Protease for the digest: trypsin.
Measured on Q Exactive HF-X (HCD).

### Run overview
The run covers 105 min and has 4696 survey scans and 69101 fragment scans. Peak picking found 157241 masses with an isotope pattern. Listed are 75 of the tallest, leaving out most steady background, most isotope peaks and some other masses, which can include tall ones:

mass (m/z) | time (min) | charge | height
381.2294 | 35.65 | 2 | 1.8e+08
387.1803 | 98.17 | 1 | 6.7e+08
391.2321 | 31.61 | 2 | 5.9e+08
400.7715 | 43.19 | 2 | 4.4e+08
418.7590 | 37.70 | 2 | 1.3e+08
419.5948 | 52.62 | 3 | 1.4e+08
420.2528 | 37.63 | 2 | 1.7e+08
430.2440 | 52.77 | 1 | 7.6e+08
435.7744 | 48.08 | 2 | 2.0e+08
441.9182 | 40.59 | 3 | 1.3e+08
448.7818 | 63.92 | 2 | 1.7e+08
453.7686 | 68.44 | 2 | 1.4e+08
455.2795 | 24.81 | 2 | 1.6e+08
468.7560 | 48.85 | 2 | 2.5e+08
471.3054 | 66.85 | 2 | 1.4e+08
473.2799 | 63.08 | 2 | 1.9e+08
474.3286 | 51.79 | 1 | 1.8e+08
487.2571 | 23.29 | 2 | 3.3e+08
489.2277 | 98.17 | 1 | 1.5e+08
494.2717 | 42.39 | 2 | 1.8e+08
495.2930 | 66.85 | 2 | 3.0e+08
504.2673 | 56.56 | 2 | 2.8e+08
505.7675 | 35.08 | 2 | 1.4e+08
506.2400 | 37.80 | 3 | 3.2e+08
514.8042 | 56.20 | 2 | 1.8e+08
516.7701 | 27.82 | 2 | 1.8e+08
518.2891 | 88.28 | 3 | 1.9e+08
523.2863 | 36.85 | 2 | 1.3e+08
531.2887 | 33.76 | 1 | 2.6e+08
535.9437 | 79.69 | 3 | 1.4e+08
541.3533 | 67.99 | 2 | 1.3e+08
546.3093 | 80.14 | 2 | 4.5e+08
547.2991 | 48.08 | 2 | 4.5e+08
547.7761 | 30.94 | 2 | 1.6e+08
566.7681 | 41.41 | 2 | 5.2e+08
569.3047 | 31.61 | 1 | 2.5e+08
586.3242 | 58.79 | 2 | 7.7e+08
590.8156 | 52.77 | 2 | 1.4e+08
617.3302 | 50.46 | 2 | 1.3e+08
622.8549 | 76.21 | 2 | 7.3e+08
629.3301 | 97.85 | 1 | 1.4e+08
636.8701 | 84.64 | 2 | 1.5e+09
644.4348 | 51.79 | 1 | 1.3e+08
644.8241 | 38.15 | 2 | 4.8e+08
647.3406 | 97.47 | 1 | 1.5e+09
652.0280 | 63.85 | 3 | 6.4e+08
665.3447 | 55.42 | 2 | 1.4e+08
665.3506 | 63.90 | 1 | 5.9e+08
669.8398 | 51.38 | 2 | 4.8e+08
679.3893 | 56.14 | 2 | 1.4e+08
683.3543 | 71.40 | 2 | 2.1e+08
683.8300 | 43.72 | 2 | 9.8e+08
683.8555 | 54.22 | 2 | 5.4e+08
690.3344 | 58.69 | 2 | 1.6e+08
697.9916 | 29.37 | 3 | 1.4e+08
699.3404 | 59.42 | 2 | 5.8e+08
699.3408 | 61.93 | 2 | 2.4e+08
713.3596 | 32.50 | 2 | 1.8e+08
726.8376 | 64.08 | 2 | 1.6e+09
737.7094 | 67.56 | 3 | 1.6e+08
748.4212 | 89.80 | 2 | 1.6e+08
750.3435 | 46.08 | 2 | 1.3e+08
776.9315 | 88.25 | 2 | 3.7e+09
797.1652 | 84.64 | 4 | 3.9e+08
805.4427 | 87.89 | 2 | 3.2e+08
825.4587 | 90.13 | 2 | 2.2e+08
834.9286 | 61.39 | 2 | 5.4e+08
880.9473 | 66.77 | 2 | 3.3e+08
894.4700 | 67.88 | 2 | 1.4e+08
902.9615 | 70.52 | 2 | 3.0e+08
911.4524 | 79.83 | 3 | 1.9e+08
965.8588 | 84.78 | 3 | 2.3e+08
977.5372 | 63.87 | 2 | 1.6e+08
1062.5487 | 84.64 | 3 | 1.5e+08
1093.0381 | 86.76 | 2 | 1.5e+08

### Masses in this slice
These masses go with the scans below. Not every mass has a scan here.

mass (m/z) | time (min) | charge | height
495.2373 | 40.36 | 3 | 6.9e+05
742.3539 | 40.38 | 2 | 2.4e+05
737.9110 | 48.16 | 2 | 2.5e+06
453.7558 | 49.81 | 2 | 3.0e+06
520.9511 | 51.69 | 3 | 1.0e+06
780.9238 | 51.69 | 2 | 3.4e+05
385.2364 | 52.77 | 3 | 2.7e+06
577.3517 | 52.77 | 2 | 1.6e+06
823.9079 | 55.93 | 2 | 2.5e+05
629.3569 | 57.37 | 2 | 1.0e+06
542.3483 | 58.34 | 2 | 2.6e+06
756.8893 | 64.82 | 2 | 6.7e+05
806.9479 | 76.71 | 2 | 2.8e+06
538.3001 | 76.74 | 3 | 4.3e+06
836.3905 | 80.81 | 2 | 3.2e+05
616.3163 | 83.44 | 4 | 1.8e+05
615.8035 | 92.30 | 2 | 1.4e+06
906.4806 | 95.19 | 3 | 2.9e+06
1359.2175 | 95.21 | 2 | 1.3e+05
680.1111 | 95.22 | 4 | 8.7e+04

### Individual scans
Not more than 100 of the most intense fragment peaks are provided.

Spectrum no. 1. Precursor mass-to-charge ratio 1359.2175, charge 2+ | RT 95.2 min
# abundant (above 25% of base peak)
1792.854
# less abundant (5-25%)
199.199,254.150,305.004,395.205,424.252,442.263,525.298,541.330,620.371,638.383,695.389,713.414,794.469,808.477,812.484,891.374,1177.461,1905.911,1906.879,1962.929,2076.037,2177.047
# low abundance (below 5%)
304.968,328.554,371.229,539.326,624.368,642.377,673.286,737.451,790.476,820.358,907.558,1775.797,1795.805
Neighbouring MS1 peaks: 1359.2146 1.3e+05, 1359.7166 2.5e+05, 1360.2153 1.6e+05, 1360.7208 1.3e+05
Leading candidate: VVATAVTLGIPTPTFSSALAFYDGYR (90%)
Peak assignments:
- y3 +GYR, 395.205
- y5 +YD, 673.286
- y6 +F, 820.358
- y16, 1792.854
- y17 +I, 1905.911
- y18 +G, 1962.929
- y19 +L, 2076.037
- y20 +T, 2177.047
- b4, 371.229
- b5 +A, 442.263
- b6 +V, 541.330
- b7 +T, 642.377
- b9 +LG, 812.484
- y16-NH3, 1775.797
- b5-H2O, 424.252
- b7-H2O, 624.368
- b8-H2O, 737.451
- b9-H2O, 794.469
- b10-H2O, 907.558

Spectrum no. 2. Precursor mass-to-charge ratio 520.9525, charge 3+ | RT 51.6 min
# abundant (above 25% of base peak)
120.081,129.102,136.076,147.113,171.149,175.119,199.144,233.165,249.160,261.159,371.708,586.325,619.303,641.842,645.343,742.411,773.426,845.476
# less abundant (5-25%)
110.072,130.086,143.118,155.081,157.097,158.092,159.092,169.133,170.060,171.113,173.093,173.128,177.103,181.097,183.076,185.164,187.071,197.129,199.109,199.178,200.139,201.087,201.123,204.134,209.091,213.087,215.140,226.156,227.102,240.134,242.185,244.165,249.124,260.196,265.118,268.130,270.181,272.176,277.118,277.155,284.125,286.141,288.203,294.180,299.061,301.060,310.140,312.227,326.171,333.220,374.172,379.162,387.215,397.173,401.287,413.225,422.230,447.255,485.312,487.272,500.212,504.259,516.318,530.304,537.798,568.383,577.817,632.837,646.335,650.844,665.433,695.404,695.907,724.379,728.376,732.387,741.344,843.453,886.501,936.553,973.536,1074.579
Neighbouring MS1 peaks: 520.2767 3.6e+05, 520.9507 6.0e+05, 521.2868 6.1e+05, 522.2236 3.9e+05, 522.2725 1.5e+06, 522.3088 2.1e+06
Leading candidate: LFEPTSIKDQVQR (99%)
Peak assignments:
- y1 +R, 175.119
- y4 +QVQ, 530.304
- y6 +KD, 773.426
- y6++, 387.215
- y7 +I, 886.501
- y8 +S, 973.536
- y8++, 487.272
- y9 +T, 1074.579
- y9++, 537.798
- y10++ +P, 586.325
- y11++ +E, 650.844
- y12++ +F, 724.379
- b2 +LF, 261.159
- y1-NH3, 158.092
- y10-NH3++, 577.817
- y11-H2O++, 641.842
- a2, 233.165
- int PTS-H2O, 268.130
- int PTS, 286.141
- int FEP, 374.172
- imm(F), 120.081

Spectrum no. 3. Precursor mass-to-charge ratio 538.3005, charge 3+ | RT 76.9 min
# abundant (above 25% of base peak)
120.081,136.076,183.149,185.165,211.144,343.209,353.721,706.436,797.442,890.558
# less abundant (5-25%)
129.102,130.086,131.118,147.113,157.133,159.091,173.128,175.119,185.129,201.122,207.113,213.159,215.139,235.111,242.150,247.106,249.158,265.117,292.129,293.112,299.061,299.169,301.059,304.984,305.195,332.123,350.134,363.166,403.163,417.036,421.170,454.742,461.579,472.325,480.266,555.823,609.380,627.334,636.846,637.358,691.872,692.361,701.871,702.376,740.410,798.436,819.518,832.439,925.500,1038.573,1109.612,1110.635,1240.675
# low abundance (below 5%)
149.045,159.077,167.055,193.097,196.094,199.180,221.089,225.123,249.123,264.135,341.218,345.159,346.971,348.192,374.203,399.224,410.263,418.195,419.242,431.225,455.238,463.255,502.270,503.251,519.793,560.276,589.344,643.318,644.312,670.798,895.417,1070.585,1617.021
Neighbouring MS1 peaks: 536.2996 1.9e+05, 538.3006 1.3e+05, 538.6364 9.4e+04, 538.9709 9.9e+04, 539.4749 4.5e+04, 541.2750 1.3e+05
Leading candidate: VLQYALQGLFHPAR (90%)
Peak assignments:
- y1 +R, 175.119
- y3 +PA, 343.209
- y4 +H, 480.266
- y5 +F, 627.334
- y6 +L, 740.410
- y7 +G, 797.442
- y7++, 399.224
- y8 +Q, 925.500
- y8++, 463.255
- y9 +L, 1038.573
- y9++, 519.793
- y10 +A, 1109.612
- y11++ +Y, 636.846
- b2 +VL, 213.159
- b3 +Q, 341.218
- y8-NH3++, 454.742
- y12-NH3++, 692.361
- a2, 185.165
- int LQG, 299.169
- int YAL, 348.192
- int QYA, 363.166
- int GLFH, 455.238
- imm(F), 120.081
- imm(Y), 136.076

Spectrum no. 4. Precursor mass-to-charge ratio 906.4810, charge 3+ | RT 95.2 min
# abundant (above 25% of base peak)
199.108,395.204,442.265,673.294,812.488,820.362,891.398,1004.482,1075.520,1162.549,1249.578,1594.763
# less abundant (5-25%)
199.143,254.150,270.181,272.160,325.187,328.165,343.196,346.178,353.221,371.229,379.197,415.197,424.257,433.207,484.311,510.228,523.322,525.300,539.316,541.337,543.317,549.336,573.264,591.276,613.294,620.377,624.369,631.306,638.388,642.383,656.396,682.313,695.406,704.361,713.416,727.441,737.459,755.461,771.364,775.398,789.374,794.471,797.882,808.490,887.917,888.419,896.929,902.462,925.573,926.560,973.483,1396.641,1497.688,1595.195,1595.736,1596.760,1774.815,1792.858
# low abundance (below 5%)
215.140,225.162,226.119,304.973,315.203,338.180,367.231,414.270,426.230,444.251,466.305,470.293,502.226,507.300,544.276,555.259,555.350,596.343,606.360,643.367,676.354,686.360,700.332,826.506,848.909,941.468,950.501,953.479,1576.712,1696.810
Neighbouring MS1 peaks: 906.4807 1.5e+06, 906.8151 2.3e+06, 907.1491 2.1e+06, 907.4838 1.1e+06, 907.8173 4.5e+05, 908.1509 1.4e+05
The same neutral mass as scan 1, in a different charge state and at about the same time. The peaks in common include that scan's b5, b6, b7, b9, y3, y5, y6 and y16.
Leading candidate: VVATAVTLGIPTPTFSSALAFYDGYR (99%)
Peak assignments:
- y2 +YR, 338.180
- y3 +G, 395.204
- y4 +D, 510.228
- y5 +Y, 673.294
- y6 +F, 820.362
- y7 +A, 891.398
- y8 +L, 1004.482
- y9 +A, 1075.520
- y10 +S, 1162.549
- y11 +S, 1249.578
- y12 +F, 1396.641
- y13 +T, 1497.688
- y14 +P, 1594.763
- y14++, 797.882
- y16 +PT, 1792.858
- y16++, 896.929
- y17++ +I, 953.479
- b2 +VV, 199.143
- b3 +A, 270.181
- b4 +T, 371.229
- b5 +A, 442.265
- b6 +V, 541.337
- b7 +T, 642.383
- b8 +L, 755.461
- b9 +G, 812.488
- b10 +I, 925.573
- y10-NH3++, 573.264
- y14-NH3++, 789.374
- y16-H2O, 1774.815
- y16-H2O++, 887.917
- y16-NH3++, 888.419
- y18-NH3++, 973.483
- b4-H2O, 353.221
- b5-H2O, 424.257
- b6-H2O, 523.322
- b7-H2O, 624.369
- b8-H2O, 737.459
- b9-H2O, 794.471
- a5, 414.270
- int PT, 199.108
- int TL, 215.140
- int VAT-H2O, 254.150
- int VAT, 272.160
- int PTF-H2O, 328.165
- int VATA, 343.196
- int PTF, 346.178
- int PTFS, 433.207
- int PTPTF, 544.276
- int PTFSSA, 591.276
- int PTPTFS, 631.306

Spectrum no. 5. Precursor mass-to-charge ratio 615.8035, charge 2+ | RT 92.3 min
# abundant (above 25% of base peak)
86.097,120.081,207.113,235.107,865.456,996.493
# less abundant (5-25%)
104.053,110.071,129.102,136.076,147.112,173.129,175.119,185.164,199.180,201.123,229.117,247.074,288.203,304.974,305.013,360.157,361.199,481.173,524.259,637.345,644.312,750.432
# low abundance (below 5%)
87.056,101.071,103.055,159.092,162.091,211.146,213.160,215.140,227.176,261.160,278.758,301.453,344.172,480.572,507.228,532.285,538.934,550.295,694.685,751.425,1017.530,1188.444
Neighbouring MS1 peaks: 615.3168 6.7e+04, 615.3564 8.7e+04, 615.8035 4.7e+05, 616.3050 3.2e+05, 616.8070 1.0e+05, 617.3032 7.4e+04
Leading candidate: SFMDILYWR (99%)
Peak assignments:
- y1 +R, 175.119
- y2 +W, 361.199
- y3 +Y, 524.259
- y4 +L, 637.345
- y5 +I, 750.432
- y6 +D, 865.456
- y7 +M, 996.493
- b2 +SF, 235.107
- b4 +MD, 481.173
- y2-NH3, 344.172
- y3-NH3, 507.228
- a2, 207.113
- int IL-CO, 199.180
- int DI-CO, 201.123
- int IL, 227.176
- int DI, 229.117
- int MD, 247.074
- int MDI, 360.157
- imm(L/I), 86.097
- imm(M), 104.053
- imm(F), 120.081
- imm(Y), 136.076
- imm(W), 159.092

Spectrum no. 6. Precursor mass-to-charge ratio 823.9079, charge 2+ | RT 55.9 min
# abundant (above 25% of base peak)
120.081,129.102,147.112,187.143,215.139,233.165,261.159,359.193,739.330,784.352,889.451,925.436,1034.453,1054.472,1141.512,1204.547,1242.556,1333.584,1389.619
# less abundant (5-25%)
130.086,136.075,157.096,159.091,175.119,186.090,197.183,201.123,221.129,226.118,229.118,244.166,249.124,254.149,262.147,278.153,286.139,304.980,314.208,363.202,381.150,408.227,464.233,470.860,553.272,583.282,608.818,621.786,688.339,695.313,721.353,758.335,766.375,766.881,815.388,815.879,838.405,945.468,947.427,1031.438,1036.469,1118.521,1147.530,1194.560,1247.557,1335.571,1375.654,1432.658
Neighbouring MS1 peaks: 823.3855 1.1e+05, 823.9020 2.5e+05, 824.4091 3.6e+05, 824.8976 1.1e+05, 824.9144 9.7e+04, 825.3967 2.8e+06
Leading candidate: TLVEGISYNSSYASR (99%)
Peak assignments:
- y1 +R, 175.119
- y2 +S, 262.147
- y5 +SYA, 583.282
- y7 +NS, 784.352
- y8 +Y, 947.427
- y9 +S, 1034.453
- y10 +I, 1147.530
- y11 +G, 1204.547
- y12 +E, 1333.584
- y13 +V, 1432.658
- b2 +TL, 215.139
- b3 +V, 314.208
- a2, 187.143
- precursor-NH3++, 815.388
- int VEG, 286.139
- imm(Y), 136.075

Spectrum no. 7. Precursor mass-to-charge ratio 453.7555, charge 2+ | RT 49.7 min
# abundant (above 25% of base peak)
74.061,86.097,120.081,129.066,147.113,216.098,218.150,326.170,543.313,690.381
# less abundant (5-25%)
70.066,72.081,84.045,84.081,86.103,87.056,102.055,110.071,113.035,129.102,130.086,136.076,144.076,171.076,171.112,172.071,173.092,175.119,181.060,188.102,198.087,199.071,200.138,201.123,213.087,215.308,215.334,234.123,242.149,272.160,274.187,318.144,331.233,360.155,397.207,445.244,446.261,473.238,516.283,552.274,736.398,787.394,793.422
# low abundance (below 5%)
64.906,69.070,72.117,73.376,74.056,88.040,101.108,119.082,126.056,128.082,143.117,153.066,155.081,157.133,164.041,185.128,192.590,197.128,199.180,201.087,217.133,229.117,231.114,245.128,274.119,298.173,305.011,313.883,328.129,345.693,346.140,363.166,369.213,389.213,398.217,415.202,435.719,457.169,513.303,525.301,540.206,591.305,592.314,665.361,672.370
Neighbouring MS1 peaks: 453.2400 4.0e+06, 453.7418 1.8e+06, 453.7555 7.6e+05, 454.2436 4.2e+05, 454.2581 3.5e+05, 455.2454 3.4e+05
Leading candidate: unidentified

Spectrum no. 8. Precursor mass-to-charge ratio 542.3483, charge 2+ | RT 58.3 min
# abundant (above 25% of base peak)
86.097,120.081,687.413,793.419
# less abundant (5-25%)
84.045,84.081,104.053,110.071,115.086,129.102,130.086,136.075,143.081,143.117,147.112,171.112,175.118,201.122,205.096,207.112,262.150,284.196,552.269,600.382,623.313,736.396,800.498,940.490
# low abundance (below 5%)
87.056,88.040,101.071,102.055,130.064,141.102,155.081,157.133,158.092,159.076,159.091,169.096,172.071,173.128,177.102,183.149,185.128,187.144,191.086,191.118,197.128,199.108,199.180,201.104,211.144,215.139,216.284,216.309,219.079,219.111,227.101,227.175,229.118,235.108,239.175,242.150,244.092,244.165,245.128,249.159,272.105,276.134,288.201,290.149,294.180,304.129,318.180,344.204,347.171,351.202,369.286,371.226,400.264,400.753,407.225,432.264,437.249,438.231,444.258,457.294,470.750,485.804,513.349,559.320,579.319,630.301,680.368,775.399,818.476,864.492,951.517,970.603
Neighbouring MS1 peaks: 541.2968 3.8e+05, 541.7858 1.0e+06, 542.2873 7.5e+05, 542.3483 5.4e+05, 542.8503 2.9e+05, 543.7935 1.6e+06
Leading candidate: LGLLSSIRPK (99%)
Peak assignments:
- y1 +K, 147.112
- y2 +P, 244.165
- y3 +R, 400.264
- y4 +I, 513.349
- y5 +S, 600.382
- y6 +S, 687.413
- y7 +L, 800.498
- y7++, 400.753
- y8++ +L, 457.294
- y9 +G, 970.603
- y9++, 485.804
- b2 +LG, 171.112
- b3 +L, 284.196
- y1-H2O, 129.102
- y1-NH3, 130.086
- a2, 143.117
- int GLLS, 371.226
- int SSIR, 444.258
- imm(K-NH3), 84.081
- imm(L/I), 86.097

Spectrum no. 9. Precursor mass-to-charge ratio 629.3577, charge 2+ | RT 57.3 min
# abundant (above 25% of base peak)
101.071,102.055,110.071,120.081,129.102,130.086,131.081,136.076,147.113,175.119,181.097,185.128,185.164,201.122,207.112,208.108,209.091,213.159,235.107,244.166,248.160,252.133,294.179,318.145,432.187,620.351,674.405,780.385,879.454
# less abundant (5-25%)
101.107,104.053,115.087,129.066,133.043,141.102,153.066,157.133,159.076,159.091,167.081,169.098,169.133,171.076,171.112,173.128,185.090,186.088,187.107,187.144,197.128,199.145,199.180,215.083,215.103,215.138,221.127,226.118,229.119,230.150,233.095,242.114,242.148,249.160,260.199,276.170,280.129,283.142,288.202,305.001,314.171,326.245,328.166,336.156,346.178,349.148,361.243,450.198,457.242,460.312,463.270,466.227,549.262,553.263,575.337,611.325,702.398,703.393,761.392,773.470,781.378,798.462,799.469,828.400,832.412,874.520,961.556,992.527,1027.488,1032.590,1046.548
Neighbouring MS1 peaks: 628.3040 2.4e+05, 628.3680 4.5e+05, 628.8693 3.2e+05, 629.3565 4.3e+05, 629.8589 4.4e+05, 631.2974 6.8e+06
Leading candidate: QPASTVVDVITK (99%)
Peak assignments:
- y1 +K, 147.113
- y2 +T, 248.160
- y3 +I, 361.243
- y4 +V, 460.312
- y5 +D, 575.337
- y6 +V, 674.405
- y7 +V, 773.470
- y8 +T, 874.520
- y9 +S, 961.556
- y10 +A, 1032.590
- b2 +QP, 226.118
- y1-H2O, 129.102
- y1-NH3, 130.086
- y2-H2O, 230.150
- b2-H2O, 208.108
- b2-NH3, 209.091
- b3-NH3, 280.129
- b8-H2O, 780.385
- b8-NH3, 781.378
- b9-H2O, 879.454
- a1, 101.071
- precursor-H2O++, 620.351
- int VVD, 314.171
- imm(K), 101.107

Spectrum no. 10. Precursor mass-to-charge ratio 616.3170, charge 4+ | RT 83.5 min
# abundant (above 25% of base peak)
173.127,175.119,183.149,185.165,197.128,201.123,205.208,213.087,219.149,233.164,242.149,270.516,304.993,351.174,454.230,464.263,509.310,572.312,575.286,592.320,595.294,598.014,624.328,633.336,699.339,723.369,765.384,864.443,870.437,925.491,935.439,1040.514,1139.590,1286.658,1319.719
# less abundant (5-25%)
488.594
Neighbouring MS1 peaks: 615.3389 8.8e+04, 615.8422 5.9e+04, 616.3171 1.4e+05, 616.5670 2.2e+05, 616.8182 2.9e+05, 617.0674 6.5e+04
Leading candidate: NVHLQMPDLQFVDTTVDFSKK (99%)
Peak assignments:
- y4, 509.310
- y5 +D, 624.328
- y8 +TTV, 925.491
- y9 +D, 1040.514
- y10 +V, 1139.590
- y11 +F, 1286.658
- b3 +NVH, 351.174
- b4 +L, 464.263
- b5 +Q, 592.320
- b6 +M, 723.369
- b8 +PD, 935.439
- b15++, 870.437
- y12-NH3++, 699.339
- b5-NH3, 575.286
- int TV-CO, 173.127
- int TV, 201.123
- int PD, 213.087
- int LQ, 242.149
- int PDLQ, 454.230

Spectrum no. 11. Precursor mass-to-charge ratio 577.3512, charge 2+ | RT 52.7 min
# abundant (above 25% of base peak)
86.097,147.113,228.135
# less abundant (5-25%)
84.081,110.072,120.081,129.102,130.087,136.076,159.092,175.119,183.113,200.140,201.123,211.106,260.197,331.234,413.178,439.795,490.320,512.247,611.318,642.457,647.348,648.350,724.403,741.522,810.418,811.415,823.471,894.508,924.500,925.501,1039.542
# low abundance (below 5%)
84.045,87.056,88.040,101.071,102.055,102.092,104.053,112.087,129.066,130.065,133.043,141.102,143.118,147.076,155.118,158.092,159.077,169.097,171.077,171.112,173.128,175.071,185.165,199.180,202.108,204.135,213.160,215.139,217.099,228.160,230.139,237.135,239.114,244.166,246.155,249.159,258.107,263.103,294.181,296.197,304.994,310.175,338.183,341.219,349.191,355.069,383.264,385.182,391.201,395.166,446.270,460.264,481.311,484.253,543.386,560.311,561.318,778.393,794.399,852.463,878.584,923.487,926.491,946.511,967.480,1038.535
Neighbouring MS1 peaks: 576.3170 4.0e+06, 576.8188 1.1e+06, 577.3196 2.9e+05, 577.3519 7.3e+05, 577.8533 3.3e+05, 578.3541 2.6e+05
Leading candidate: SSTHVVLVALK (99%)
Peak assignments:
- y1 +K, 147.113
- y2 +L, 260.197
- y3 +A, 331.234
- y5 +LV, 543.386
- y6 +V, 642.457
- y7 +V, 741.522
- y8 +H, 878.584
- y8++, 439.795
- y9++ +T, 490.320
- b2 +SS, 175.071
- b4 +TH, 413.178
- b5 +V, 512.247
- b6 +V, 611.318
- b7 +L, 724.403
- b8 +V, 823.471
- b9 +A, 894.508
- y1-H2O, 129.102
- y1-NH3, 130.087
- y9-H2O++, 481.311
- b3-H2O, 258.107
- b4-H2O, 395.166
- a2, 147.076
- a4, 385.182
- a5, 484.253
- int THV, 338.183
- int VLVA, 383.264
- imm(K-NH3), 84.081
- imm(L/I), 86.097
- imm(H), 110.072

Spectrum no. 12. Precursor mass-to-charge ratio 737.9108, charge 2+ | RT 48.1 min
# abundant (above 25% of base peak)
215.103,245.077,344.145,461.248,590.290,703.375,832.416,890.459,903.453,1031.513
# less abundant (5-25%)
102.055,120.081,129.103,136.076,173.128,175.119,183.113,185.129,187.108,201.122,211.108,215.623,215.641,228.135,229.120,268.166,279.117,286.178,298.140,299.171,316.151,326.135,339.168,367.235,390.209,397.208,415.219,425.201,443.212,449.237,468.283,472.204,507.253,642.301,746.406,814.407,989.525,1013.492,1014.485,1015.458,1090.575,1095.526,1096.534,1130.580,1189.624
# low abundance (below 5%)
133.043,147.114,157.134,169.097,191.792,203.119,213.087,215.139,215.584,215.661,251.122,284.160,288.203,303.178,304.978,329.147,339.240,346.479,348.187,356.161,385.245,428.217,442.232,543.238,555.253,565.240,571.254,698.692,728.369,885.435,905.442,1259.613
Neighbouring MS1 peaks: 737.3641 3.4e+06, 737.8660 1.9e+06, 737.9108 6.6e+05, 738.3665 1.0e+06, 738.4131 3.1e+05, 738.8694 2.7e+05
Leading candidate: LATVTVGSPTVTSNK (90%)
Peak assignments:
- y1 +K, 147.114
- y3 +SN, 348.187
- y4 +T, 449.237
- y7 +PTV, 746.406
- y9 +GS, 890.459
- y10 +V, 989.525
- y11 +T, 1090.575
- b2 +LA, 185.129
- b3 +T, 286.178
- b4 +V, 385.245
- y1-H2O, 129.103
- b3-H2O, 268.166
- b4-H2O, 367.235
- b5-H2O, 468.283
- a2, 157.134
Likely also present: VDEVQAELEASQR [z=2] - y1 175.119, b2 215.103, y2 303.178, b3 344.145, y3 390.209, b4 443.212, y4 461.248, y5 590.290, y6 703.375, y7 832.416, y8 903.453, y9 1031.513, y10 1130.580

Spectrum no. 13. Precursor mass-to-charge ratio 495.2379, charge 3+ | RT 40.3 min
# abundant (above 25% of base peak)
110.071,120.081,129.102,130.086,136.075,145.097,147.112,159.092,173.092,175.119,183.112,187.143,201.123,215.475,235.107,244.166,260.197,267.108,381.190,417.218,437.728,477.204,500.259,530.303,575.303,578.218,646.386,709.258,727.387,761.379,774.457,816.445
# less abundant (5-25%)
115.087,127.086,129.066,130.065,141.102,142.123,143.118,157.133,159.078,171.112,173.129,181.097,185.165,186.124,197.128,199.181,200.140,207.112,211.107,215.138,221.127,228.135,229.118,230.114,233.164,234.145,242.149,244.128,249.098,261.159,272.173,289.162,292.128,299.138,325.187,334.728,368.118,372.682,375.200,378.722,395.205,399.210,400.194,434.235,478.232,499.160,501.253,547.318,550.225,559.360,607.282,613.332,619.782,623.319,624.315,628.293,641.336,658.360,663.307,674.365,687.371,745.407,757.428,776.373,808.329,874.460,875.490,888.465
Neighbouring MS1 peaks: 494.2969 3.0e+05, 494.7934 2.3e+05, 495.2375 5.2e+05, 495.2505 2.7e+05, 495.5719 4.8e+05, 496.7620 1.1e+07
Leading candidate: EVDDHMVQIQNR (99%)
Peak assignments:
- y1 +R, 175.119
- y2 +N, 289.162
- y3 +Q, 417.218
- y4 +I, 530.303
- y5 +Q, 658.360
- y6 +V, 757.428
- y7 +M, 888.465
- y10++ +DDH, 628.293
- b2 +EV, 229.118
- y3-H2O, 399.210
- y3-NH3, 400.194
- y5-NH3, 641.336
- y10-NH3++, 619.782
- b2-H2O, 211.107
- b5-H2O, 578.218
- b6-H2O, 709.258
- b7-H2O, 808.329
- a2, 201.123
- int DDH, 368.118
- int DDHM, 499.160
- imm(H), 110.071

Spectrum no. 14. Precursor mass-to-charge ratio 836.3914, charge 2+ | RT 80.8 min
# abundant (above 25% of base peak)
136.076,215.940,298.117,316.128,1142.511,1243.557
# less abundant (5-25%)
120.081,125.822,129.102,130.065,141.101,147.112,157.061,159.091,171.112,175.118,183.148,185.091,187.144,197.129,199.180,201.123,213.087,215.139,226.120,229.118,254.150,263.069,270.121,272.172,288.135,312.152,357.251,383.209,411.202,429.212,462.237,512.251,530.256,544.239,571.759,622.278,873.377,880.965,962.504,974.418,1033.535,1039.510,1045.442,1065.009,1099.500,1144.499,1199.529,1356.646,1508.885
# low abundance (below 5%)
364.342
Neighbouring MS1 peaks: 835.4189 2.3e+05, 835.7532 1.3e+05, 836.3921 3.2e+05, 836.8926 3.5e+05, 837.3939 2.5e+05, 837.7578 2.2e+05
Leading candidate: EWITPATC(cam)MYMIR (99%)
Peak assignments:
- y1 +R, 175.118
- y6, 873.377
- y7 +T, 974.418
- y8 +A, 1045.442
- y9 +P, 1142.511
- y9++, 571.759
- y10 +T, 1243.557
- y10++, 622.278
- y11 +I, 1356.646
- b2 +EW, 316.128
- b3 +I, 429.212
- b4 +T, 530.256
- b2-H2O, 298.117
- b3-H2O, 411.202
- b4-H2O, 512.251
- a2, 288.135
- int IT-CO, 187.144
- int IT-H2O, 197.129
- int IT, 215.139
- imm(Y), 136.076
- imm(W), 159.091

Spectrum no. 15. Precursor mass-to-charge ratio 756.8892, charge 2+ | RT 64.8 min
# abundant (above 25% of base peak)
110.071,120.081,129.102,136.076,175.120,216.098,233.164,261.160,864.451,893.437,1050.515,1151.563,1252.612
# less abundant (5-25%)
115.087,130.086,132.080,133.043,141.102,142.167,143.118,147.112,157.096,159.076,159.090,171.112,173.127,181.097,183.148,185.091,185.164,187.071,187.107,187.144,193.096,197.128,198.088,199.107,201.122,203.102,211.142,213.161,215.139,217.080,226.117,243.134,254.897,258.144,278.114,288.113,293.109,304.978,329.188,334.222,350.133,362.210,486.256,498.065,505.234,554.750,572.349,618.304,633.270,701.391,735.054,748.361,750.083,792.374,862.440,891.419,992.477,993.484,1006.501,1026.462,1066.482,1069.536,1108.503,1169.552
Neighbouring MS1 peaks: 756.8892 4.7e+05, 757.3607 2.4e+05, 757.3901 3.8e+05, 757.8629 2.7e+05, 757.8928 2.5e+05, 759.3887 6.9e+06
Leading candidate: no reliable match

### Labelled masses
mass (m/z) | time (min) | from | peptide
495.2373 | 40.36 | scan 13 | EVDDHMVQIQNR
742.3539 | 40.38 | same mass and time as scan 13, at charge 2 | EVDDHMVQIQNR
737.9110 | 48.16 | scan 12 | LATVTVGSPTVTSNK
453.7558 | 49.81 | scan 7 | unlabelled
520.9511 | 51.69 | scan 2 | LFEPTSIKDQVQR
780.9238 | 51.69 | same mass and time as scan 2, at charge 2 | LFEPTSIKDQVQR
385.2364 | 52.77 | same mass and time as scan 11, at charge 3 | SSTHVVLVALK
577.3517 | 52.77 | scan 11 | SSTHVVLVALK
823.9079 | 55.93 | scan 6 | TLVEGISYNSSYASR
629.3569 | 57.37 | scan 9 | QPASTVVDVITK
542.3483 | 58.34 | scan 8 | LGLLSSIRPK
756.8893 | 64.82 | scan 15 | unlabelled
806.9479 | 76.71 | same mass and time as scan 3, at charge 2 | VLQYALQGLFHPAR
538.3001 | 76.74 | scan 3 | VLQYALQGLFHPAR
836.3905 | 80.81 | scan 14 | EWITPATC(cam)MYMIR
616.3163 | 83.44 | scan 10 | NVHLQMPDLQFVDTTVDFSKK
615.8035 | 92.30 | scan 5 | SFMDILYWR
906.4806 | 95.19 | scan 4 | VVATAVTLGIPTPTFSSALAFYDGYR
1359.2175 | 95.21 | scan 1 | VVATAVTLGIPTPTFSSALAFYDGYR
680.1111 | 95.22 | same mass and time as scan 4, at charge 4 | VVATAVTLGIPTPTFSSALAFYDGYR